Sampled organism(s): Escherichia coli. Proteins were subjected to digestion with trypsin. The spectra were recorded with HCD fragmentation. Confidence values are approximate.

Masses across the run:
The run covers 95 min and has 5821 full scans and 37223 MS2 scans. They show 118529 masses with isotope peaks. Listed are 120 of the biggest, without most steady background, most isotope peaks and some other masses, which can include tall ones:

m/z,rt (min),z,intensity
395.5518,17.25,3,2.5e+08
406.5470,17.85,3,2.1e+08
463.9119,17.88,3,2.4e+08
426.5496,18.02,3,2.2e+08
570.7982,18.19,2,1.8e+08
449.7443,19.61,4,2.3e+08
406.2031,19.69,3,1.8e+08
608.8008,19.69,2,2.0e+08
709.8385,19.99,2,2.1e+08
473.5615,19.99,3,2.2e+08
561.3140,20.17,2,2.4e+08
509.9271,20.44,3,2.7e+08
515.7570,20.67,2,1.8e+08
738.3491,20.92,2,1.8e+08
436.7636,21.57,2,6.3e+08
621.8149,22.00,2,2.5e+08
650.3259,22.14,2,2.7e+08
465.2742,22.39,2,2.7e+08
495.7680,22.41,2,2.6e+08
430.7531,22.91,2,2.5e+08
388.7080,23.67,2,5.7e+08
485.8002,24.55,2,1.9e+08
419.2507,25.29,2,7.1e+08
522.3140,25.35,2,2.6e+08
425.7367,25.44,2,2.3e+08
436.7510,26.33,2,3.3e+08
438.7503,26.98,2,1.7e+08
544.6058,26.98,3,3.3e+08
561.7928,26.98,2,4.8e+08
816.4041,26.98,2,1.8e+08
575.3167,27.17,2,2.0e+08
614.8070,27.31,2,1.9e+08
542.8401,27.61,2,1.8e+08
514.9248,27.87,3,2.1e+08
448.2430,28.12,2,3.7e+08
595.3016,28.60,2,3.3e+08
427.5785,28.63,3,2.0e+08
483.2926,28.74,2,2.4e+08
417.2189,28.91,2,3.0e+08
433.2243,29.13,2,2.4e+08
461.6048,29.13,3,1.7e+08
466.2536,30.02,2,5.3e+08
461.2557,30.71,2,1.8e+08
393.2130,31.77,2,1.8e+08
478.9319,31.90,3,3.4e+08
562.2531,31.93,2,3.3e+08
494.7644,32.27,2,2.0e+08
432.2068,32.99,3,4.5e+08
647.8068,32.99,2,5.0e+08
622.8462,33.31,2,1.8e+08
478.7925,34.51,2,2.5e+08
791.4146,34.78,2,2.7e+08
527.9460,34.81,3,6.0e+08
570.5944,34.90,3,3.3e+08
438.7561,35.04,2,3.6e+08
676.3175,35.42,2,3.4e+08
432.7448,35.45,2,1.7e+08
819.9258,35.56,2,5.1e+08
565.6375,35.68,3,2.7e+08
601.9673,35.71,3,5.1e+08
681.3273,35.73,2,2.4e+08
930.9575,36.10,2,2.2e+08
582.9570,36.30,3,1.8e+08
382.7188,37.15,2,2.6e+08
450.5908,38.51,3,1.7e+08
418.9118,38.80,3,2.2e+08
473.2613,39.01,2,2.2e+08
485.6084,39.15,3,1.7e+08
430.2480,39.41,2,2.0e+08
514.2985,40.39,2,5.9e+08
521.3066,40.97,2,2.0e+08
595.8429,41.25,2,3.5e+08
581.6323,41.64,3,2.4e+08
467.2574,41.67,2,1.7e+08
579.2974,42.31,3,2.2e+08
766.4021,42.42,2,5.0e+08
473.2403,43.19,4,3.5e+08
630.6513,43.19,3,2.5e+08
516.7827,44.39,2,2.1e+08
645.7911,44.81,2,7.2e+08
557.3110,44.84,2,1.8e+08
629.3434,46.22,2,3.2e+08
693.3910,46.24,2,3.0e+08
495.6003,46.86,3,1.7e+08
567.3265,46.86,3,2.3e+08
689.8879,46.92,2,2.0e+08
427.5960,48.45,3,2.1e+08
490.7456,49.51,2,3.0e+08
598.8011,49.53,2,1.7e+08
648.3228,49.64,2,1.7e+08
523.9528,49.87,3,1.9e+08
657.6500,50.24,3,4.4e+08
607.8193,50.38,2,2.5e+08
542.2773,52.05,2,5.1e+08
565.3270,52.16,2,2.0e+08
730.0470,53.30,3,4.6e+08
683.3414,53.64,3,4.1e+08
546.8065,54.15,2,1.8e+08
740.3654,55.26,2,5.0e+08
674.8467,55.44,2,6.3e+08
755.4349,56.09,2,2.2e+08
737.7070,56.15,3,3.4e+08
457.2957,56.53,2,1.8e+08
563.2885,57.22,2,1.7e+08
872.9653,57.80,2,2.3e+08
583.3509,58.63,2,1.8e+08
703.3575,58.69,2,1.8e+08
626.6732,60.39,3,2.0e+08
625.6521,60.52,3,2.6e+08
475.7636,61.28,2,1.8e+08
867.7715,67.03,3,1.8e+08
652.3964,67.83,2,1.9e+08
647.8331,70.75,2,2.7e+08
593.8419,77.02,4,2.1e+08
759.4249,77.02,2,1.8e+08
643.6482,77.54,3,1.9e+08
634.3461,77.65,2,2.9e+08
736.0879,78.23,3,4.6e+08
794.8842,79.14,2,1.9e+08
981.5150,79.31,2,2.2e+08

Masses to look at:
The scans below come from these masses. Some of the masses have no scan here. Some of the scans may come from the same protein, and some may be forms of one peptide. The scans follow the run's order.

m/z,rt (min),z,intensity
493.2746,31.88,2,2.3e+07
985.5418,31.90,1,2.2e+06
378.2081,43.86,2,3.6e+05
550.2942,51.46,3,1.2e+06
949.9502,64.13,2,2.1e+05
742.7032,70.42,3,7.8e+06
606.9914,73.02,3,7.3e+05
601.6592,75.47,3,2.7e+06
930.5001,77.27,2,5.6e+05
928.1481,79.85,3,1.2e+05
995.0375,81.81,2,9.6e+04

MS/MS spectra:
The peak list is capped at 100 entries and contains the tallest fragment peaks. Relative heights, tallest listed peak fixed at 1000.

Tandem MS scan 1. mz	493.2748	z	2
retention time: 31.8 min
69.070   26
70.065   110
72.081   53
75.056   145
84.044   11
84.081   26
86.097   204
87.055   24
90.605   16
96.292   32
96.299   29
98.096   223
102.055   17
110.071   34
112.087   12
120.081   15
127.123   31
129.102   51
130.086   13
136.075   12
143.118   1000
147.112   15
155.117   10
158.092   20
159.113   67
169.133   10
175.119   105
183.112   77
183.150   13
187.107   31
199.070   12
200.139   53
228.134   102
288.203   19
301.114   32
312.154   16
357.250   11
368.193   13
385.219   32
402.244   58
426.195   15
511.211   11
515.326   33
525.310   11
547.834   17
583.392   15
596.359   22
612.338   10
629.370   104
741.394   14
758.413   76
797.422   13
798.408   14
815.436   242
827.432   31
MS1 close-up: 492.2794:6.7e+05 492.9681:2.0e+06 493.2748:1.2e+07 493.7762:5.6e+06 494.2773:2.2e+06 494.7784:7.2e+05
Candidates, best first:
#1 INENLVQR: 0.98
Protein: Serine transporter (dlsT, Q8XAF5)
Assigned peaks: [(86.10, "Imm-L/I"), (175.12, "y1"), (629.37, "y5"), (228.13, "b2"), (758.41, "y6"), (402.24, "y3"), (72.08, "Imm-V"), (200.14, "a2"), (515.33, "y4"), (385.22, "y3-NH3"), (87.06, "Imm-N"), (158.09, "y1-NH3"), (102.06, "Imm-E"), (741.39, "y6-NH3"), (112.09, "Imm-R-NH3"), (84.04, "Imm-E-H2O"), (612.34, "y5-NH3")]

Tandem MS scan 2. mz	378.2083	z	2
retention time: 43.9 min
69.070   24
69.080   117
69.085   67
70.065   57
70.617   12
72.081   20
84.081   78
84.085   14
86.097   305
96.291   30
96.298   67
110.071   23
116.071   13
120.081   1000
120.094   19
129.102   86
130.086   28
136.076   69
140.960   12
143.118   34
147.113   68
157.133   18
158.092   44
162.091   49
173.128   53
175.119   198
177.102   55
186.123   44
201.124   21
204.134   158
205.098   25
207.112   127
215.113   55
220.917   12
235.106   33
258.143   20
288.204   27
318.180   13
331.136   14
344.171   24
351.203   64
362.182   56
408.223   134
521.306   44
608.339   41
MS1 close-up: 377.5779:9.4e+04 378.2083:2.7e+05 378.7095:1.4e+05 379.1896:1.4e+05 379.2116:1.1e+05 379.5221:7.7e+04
Candidates, best first:
#1 FSIGFGK: 0.99
Protein: Regulator of sigma E protease (rseP, P0AEH2)
Assigned peaks: [(120.08, "Imm-F"), (86.10, "Imm-L/I"), (204.13, "y2"), (408.22, "y4"), (207.11, "a2"), (129.10, "y1-H2O"), (84.08, "Imm-K-NH3"), (147.11, "y1"), (351.20, "y3"), (177.10, "int GF-CO"), (173.13, "int SI-CO"), (186.12, "y2-H2O"), (521.31, "y5"), (608.34, "y6"), (235.11, "b2"), (130.09, "y1-NH3"), (205.10, "int GF"), (201.12, "int SI"), (258.14, "int SIG"), (318.18, "int IGF")]

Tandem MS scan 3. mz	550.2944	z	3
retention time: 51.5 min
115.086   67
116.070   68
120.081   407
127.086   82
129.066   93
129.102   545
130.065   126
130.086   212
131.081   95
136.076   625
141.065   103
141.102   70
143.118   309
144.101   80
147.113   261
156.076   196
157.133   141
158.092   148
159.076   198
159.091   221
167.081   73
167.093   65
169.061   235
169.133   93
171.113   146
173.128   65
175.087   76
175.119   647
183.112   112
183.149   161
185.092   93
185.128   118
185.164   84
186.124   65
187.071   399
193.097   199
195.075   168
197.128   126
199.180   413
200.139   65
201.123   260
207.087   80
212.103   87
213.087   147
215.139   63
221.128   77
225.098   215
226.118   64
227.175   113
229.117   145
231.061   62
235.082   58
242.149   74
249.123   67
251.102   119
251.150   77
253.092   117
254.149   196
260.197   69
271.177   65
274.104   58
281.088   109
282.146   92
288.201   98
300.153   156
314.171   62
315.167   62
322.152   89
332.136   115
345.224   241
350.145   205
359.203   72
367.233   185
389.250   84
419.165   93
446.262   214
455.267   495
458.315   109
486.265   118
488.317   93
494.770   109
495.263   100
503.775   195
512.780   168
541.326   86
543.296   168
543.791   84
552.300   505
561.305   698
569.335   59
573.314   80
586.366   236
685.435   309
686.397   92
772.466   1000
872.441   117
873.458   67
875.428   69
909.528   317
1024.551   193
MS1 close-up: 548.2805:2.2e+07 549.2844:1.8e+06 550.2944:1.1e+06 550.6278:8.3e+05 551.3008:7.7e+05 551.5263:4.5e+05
Candidates, best first:
#1 EGLIDPN[Deamidated]HSVQIGIR: 0.99
Protein: Agmatinase (speB, P60652)
Assigned peaks: [(772.47, "y7"), (561.31, "y10^2"), (175.12, "y1"), (552.30, "y10-H2O^2"), (455.27, "y8^2"), (187.07, "b2"), (909.53, "y8"), (685.44, "y6"), (345.22, "y3"), (586.37, "y5"), (169.06, "b2-H2O"), (446.26, "y8-H2O^2"), (350.15, "int PN[Deamidated]H"), (159.08, "a2"), (503.78, "y9-H2O^2"), (1024.55, "y9"), (512.78, "y9^2"), (300.15, "b3"), (158.09, "y1-NH3"), (288.20, "y2"), (282.15, "b3-H2O"), (271.18, "y2-NH3"), (315.17, "int SVQ"), (569.34, "y5-NH3")]

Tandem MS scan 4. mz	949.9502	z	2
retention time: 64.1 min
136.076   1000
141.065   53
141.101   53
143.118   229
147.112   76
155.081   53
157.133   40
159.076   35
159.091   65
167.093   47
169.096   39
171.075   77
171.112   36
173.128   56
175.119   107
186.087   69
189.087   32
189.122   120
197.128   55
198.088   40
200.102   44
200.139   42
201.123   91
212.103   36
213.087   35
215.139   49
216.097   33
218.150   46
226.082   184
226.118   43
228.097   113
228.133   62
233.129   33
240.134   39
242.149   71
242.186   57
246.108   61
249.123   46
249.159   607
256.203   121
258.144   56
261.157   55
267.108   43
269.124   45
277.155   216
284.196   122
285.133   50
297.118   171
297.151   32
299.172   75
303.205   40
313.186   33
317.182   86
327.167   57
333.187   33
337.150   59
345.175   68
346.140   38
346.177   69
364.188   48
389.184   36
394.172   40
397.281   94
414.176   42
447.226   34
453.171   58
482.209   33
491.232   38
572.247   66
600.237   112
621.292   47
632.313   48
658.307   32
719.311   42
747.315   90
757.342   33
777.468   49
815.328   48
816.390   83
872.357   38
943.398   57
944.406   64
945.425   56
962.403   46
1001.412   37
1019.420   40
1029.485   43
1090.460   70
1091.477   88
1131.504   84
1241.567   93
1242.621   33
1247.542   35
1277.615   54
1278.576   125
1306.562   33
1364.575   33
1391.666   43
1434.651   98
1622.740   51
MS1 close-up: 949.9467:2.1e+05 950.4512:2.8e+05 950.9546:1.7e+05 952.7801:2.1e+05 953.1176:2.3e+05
Candidates, best first:
#1 YLSTGVFGEEHFSQGAGI: 0.99
Protein: Cysteine synthase (cysM, A0A9Q6Z914)
Assigned peaks: [(136.08, "Imm-Y"), (249.16, "a2"), (277.16, "b2"), (1278.58, "y12"), (189.12, "y2"), (228.10, "int STG-H2O"), (1434.65, "y14"), (317.18, "y4"), (1131.50, "y11"), (816.39, "y8"), (299.17, "y4-H2O"), (242.15, "y3-H2O"), (186.09, "int GAG"), (346.18, "b3-H2O"), (345.18, "int STGV"), (246.11, "int STG"), (453.17, "int GEEH"), (945.43, "y9"), (258.14, "int TGV"), (1622.74, "y16"), (364.19, "b3"), (414.18, "int EHF"), (240.13, "int TGV-H2O"), (171.11, "y2-H2O"), (447.23, "b4-H2O")]

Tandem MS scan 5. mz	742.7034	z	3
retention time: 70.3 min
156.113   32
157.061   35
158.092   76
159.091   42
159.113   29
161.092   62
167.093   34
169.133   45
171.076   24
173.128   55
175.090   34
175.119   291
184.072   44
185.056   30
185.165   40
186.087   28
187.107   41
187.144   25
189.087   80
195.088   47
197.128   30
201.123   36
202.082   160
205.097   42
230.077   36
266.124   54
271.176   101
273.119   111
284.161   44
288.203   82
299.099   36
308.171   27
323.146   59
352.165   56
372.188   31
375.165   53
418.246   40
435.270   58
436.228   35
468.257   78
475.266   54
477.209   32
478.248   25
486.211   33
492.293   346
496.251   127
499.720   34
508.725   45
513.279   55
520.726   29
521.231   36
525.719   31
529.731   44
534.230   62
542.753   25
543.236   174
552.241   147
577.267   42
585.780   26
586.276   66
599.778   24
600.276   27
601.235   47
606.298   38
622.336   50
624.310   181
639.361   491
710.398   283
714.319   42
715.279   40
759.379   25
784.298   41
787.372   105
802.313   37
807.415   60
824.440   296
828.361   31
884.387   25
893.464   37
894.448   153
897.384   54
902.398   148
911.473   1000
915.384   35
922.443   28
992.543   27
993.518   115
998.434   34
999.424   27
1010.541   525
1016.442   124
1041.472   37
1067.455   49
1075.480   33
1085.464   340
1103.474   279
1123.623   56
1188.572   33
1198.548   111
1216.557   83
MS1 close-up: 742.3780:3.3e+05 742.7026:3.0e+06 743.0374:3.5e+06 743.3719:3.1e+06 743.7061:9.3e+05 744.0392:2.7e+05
Candidates, best first:
#1 STLGHQYDNSLVSNAFGFLR: 0.99
Protein: Agmatinase (speB, P60652)
Assigned peaks: [(911.47, "y8"), (1010.54, "y9"), (639.36, "y5"), (492.29, "y4"), (1085.46, "b10-H2O"), (824.44, "y7"), (175.12, "y1"), (710.40, "y6"), (1103.47, "b10"), (624.31, "b6"), (543.24, "b10-H2O^2"), (202.08, "int NS"), (894.45, "y8-NH3"), (902.40, "b8"), (552.24, "b10^2"), (496.25, "b5"), (1016.44, "b9"), (993.52, "y9-NH3"), (273.12, "int SNA"), (1198.55, "b11-H2O"), (787.37, "b7"), (271.18, "y2-NH3"), (1216.56, "b11"), (288.20, "y2"), (189.09, "b2"), (468.26, "a5"), (158.09, "y1-NH3"), (161.09, "a2"), (807.42, "y7-NH3"), (323.15, "int GHQ"), (435.27, "y3"), (1123.62, "y10"), (352.17, "int FGF"), (173.13, "int SL-CO"), (475.27, "y4-NH3"), (266.12, "int HQ"), (622.34, "y5-NH3"), (195.09, "int GH"), (508.73, "b9^2"), (284.16, "b3-H2O"), (184.07, "int NS-H2O"), (205.10, "int FG"), (187.11, "int VS"), (418.25, "y3-NH3"), (606.30, "b6-H2O"), (893.46, "y8-H2O"), (201.12, "int SL"), (230.08, "int DN"), (436.23, "int LGHQ"), (167.09, "int GH-CO"), (998.43, "b9-H2O"), (499.72, "b9-H2O^2"), (486.21, "int GHQY"), (1075.48, "a10"), (372.19, "int VSNA"), (159.11, "int VS-CO"), (186.09, "int NA"), (308.17, "int LGH"), (999.42, "b9-NH3"), (600.28, "b11-H2O^2 13C"), (884.39, "b8-H2O"), (759.38, "a7"), (599.78, "b11-H2O^2"), (171.08, "b2-H2O")]

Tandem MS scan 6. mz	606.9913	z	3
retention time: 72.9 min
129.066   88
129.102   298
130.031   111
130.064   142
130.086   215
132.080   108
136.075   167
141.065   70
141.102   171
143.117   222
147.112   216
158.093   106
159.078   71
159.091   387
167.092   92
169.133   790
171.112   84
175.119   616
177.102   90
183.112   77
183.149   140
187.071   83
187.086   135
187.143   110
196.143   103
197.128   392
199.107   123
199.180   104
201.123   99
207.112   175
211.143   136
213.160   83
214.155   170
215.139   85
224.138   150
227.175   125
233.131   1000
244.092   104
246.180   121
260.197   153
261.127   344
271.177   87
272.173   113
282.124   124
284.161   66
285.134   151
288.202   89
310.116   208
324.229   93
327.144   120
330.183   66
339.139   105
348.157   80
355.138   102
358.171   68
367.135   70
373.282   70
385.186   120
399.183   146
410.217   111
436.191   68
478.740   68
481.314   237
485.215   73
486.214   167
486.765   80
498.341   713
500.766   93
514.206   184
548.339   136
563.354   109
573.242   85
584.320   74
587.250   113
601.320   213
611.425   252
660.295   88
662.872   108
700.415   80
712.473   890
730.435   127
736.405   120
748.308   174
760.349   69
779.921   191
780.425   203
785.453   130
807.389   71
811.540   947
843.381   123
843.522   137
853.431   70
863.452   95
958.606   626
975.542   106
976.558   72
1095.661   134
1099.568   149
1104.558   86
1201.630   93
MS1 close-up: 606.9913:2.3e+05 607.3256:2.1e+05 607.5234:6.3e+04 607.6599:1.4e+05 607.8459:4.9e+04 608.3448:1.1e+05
Candidates, best first:
#1 M[Oxidation]LSFGGDHFVTLPLLR: 0.99
Protein: Agmatinase (speB, P60652)
Assigned peaks: [(233.13, "a2"), (811.54, "y7"), (712.47, "y6"), (498.34, "y4"), (958.61, "y8"), (175.12, "y1"), (197.13, "b2-CH4SO"), (261.13, "b2"), (611.43, "y5"), (481.31, "y4-NH3"), (601.32, "prec-NH3^3"), (310.12, "int GDH"), (780.43, "y14^2 13C"), (779.92, "y14^2"), (548.34, "y9^2"), (1095.66, "y9"), (736.41, "y13^2"), (662.87, "y12^2"), (158.09, "y1-NH3"), (324.23, "int LPL"), (288.20, "y2"), (660.30, "b7-CH4SO"), (271.18, "y2-NH3"), (348.16, "b3"), (367.14, "int GGDH"), (284.16, "b3-CH4SO")]

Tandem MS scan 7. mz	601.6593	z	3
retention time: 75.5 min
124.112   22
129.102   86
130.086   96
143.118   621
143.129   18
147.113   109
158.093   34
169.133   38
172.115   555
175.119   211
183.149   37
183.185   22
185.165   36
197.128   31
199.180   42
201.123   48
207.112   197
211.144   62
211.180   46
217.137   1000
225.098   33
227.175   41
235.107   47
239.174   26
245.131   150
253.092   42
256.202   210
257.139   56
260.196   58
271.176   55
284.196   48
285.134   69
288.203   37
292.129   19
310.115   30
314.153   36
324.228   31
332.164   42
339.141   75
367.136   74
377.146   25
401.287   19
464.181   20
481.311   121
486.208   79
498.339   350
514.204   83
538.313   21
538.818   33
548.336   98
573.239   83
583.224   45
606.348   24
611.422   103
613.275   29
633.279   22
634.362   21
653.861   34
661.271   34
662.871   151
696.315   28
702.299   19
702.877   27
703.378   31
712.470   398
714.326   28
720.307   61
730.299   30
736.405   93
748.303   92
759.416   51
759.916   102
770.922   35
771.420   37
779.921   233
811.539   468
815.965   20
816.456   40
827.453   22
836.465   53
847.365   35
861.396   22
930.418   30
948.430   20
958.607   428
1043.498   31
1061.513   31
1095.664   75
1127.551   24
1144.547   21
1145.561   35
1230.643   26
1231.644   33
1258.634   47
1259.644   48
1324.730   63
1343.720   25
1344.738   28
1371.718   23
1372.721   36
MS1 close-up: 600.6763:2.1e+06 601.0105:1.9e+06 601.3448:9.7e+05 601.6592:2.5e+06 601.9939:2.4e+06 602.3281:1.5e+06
Relative to scan 6, the neutral mass is about 16.00 Da lighter. Recurring here: scan 6's y6, y7, y8, y9, y9^2, y12^2, y13^2 and y14^2. Moved by the same mass: that scan's b2 to 245.13, b3 to 332.16.
Candidates, best first:
#1 MLSFGGDHFVTLPLLR: 0.99
Protein: Agmatinase (speB, P60652)
Assigned peaks: [(217.14, "a2"), (811.54, "y7"), (958.61, "y8"), (712.47, "y6"), (498.34, "y4"), (779.92, "y14^2"), (175.12, "y1"), (207.11, "int SF-CO"), (662.87, "y12^2"), (245.13, "b2"), (481.31, "y4-NH3"), (611.42, "y5"), (548.34, "y9^2"), (736.41, "y13^2"), (1095.66, "y9"), (367.14, "int GGDH"), (285.13, "int HF"), (1324.73, "y12"), (211.14, "int LP"), (257.14, "int HF-CO"), (271.18, "y2-NH3"), (836.47, "y15^2"), (201.12, "int LS"), (235.11, "int SF"), (253.09, "int DH"), (332.16, "b3"), (199.18, "int LL-CO"), (227.18, "int LL"), (288.20, "y2"), (183.15, "int LP-CO"), (771.42, "y14-H2O^2 13C"), (314.15, "b3-H2O"), (770.92, "y14-H2O^2"), (653.86, "y12-H2O^2"), (158.09, "y1-NH3"), (225.10, "int DH-CO"), (324.23, "int LPL"), (310.12, "int GDH"), (377.15, "int FGGD"), (827.45, "y15-H2O^2"), (634.36, "y11^2"), (292.13, "int SFG"), (401.29, "y3")]

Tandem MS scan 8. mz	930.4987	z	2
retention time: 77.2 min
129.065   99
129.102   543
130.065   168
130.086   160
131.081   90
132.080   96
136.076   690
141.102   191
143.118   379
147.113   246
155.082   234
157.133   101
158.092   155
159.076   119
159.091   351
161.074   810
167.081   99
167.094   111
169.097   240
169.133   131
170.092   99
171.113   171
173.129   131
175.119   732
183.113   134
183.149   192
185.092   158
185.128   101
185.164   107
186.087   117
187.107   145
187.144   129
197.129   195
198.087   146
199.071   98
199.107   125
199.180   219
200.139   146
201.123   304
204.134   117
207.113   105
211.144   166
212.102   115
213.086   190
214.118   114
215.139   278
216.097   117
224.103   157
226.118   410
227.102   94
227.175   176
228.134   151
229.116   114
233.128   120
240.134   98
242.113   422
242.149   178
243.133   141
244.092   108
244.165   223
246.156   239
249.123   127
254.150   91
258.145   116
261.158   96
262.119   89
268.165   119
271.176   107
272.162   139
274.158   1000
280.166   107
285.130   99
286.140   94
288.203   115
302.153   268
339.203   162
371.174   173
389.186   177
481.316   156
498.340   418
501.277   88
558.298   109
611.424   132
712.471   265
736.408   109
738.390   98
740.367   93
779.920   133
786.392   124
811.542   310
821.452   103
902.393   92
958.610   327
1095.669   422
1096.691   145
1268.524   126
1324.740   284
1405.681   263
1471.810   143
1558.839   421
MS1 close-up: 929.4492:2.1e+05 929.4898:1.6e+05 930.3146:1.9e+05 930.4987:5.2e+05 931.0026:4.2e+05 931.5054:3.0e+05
Compared with scan 7, this peptide measures about 57.03 Da heavier. Recurring here: scan 7's y5, y6, y7, y8, y9, y12, y13^2 and y14^2. Shifted by that mass: that scan's b2 to 302.15, b3 to 389.19.
Candidates, best first:
#1 [Carbamidomethyl]-MLSFGGDHFVTLPLLR: 0.70
Protein: Agmatinase (speB, P60652), if the peptide is right
Assigned peaks: [(274.16, "a2"), (161.07, "a1"), (175.12, "y1"), (1095.67, "y9"), (1558.84, "y14"), (498.34, "y4"), (958.61, "y8"), (811.54, "y7"), (1324.74, "y12"), (302.15, "b2"), (712.47, "y6"), (389.19, "b3"), (371.17, "b3-H2O"), (481.32, "y4-NH3"), (158.09, "y1-NH3"), (1471.81, "y13"), (779.92, "y14^2"), (611.42, "y5"), (288.20, "y2"), (736.41, "y13^2"), (271.18, "y2-NH3"), (262.12, "int FGG")]

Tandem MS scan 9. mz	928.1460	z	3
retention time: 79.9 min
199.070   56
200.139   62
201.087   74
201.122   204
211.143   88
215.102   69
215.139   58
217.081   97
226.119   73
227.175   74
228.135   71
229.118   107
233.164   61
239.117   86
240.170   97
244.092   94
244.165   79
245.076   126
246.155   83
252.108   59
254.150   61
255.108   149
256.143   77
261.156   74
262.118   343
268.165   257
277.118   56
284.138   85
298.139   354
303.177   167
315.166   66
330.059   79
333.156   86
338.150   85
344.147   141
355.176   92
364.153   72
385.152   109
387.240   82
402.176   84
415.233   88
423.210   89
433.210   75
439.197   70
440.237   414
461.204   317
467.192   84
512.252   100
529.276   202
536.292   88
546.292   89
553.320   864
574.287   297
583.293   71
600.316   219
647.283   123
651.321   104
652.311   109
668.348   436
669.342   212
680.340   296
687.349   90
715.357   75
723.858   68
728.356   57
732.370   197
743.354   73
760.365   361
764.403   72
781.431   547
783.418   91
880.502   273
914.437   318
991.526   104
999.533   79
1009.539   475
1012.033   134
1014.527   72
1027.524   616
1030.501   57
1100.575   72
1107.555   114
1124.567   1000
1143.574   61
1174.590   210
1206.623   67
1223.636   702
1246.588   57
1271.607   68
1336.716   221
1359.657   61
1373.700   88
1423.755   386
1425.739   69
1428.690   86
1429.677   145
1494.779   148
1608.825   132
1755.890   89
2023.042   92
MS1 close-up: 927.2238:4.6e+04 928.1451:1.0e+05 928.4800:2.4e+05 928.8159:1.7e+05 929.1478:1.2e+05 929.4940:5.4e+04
Candidates, best first:
#1 WPAEYLPGIFNASLVDEVLDIHQR: 0.98
Protein: Cysteine synthase (cysM, A0A9Q6Z914)
Assigned peaks: [(1124.57, "y9"), (553.32, "y4"), (1223.64, "y10"), (1027.52, "b9"), (781.43, "y6"), (1009.54, "y8"), (668.35, "y5"), (440.24, "y3"), (1423.76, "y12"), (760.37, "b6"), (298.14, "int PAE"), (262.12, "int FN"), (914.44, "b8"), (461.20, "int PAEY"), (574.29, "int PAEYL"), (880.50, "y7"), (268.17, "int LPG"), (1336.72, "y11"), (600.32, "int PGIFNA"), (1174.59, "b10"), (201.12, "int SL"), (529.28, "int PGIFN"), (732.37, "a6"), (303.18, "y2"), (1494.78, "y13"), (1429.68, "b13-NH3"), (344.15, "int VDE"), (1012.03, "y18^2"), (1608.83, "y14"), (245.08, "int DE"), (647.28, "b5"), (229.12, "int EV"), (991.53, "y8-H2O"), (651.32, "y5-NH3"), (217.08, "int DE-CO"), (2023.04, "y18"), (355.18, "b3"), (423.21, "y3-NH3"), (1755.89, "y15"), (211.14, "int LP"), (415.23, "int PGIF"), (536.29, "y4-NH3"), (1428.69, "b13-H2O"), (333.16, "int FNA"), (284.14, "b2"), (999.53, "a9"), (256.14, "a2"), (201.09, "int AE"), (764.40, "y6-NH3"), (215.10, "int VD"), (1271.61, "b11-NH3"), (1206.62, "y10-NH3"), (1359.66, "b12")]

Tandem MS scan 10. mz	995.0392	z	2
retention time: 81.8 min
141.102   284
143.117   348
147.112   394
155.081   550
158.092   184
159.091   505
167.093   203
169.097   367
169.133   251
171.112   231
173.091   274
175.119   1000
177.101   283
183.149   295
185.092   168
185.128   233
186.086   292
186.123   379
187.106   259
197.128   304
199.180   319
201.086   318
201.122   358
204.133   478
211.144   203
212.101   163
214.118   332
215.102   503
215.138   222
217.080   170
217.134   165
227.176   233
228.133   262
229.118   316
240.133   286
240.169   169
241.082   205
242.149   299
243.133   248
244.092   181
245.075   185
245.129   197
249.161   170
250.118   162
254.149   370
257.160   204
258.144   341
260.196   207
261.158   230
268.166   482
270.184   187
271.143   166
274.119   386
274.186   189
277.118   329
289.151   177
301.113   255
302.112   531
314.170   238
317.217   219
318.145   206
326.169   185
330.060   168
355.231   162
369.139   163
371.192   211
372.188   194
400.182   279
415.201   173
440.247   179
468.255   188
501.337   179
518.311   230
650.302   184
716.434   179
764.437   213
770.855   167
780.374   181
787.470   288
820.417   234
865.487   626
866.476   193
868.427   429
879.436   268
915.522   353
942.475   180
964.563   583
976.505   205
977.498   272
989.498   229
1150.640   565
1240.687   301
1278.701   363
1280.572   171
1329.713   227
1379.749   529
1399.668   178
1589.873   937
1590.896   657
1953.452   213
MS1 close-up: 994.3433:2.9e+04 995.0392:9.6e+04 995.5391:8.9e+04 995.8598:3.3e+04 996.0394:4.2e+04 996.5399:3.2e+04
Candidates, best first:
#1 VDGQPLTQWVTFVMLVR: 0.99
Protein: Regulator of sigma E protease (rseP, P0AEH2)
Assigned peaks: [(175.12, "y1"), (1589.87, "y13"), (865.49, "y7"), (964.56, "y8"), (1150.64, "y9"), (1379.75, "y11"), (159.09, "Imm-W"), (215.10, "b2"), (1278.70, "y10"), (400.18, "b4"), (187.11, "a2"), (301.11, "int DGQ"), (518.31, "y4"), (257.16, "y2-NH3"), (372.19, "a4"), (274.19, "y2"), (158.09, "y1-NH3"), (440.25, "int QPLT")]

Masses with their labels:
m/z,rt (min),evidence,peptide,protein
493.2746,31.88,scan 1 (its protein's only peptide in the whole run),INENLVQR,dlsT (rests on one peptide)
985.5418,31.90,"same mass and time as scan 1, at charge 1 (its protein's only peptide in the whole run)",INENLVQR,dlsT (rests on one peptide)
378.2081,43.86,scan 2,FSIGFGK,rseP
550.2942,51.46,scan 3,EGLIDPN[Deamidated]HSVQIGIR,speB
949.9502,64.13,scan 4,YLSTGVFGEEHFSQGAGI,cysM
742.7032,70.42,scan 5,STLGHQYDNSLVSNAFGFLR,speB
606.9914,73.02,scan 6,M[Oxidation]LSFGGDHFVTLPLLR,speB
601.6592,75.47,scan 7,MLSFGGDHFVTLPLLR,speB
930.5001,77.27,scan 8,[Carbamidomethyl]-MLSFGGDHFVTLPLLR (uncertain),"speB, if the peptide is right"
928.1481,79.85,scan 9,WPAEYLPGIFNASLVDEVLDIHQR,cysM
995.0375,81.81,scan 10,VDGQPLTQWVTFVMLVR,rseP

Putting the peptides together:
- Scans 2 and 10: 2 peptides of Regulator of sigma E protease (rseP, P0AEH2). These scans cover residues 40-46 and 249-265 of its 450 residues.
- Scans 3, 5, 6 and 7: 3 peptides of Agmatinase (speB, P60652). These scans cover residues 2-21, 119-134 and 173-187 of its 306 residues. Scan 8 may belong here too.
- Scans 4 and 9: 2 peptides of Cysteine synthase (cysM, A0A9Q6Z914). These scans cover residues 212-235 and 286-303 of its 303 residues.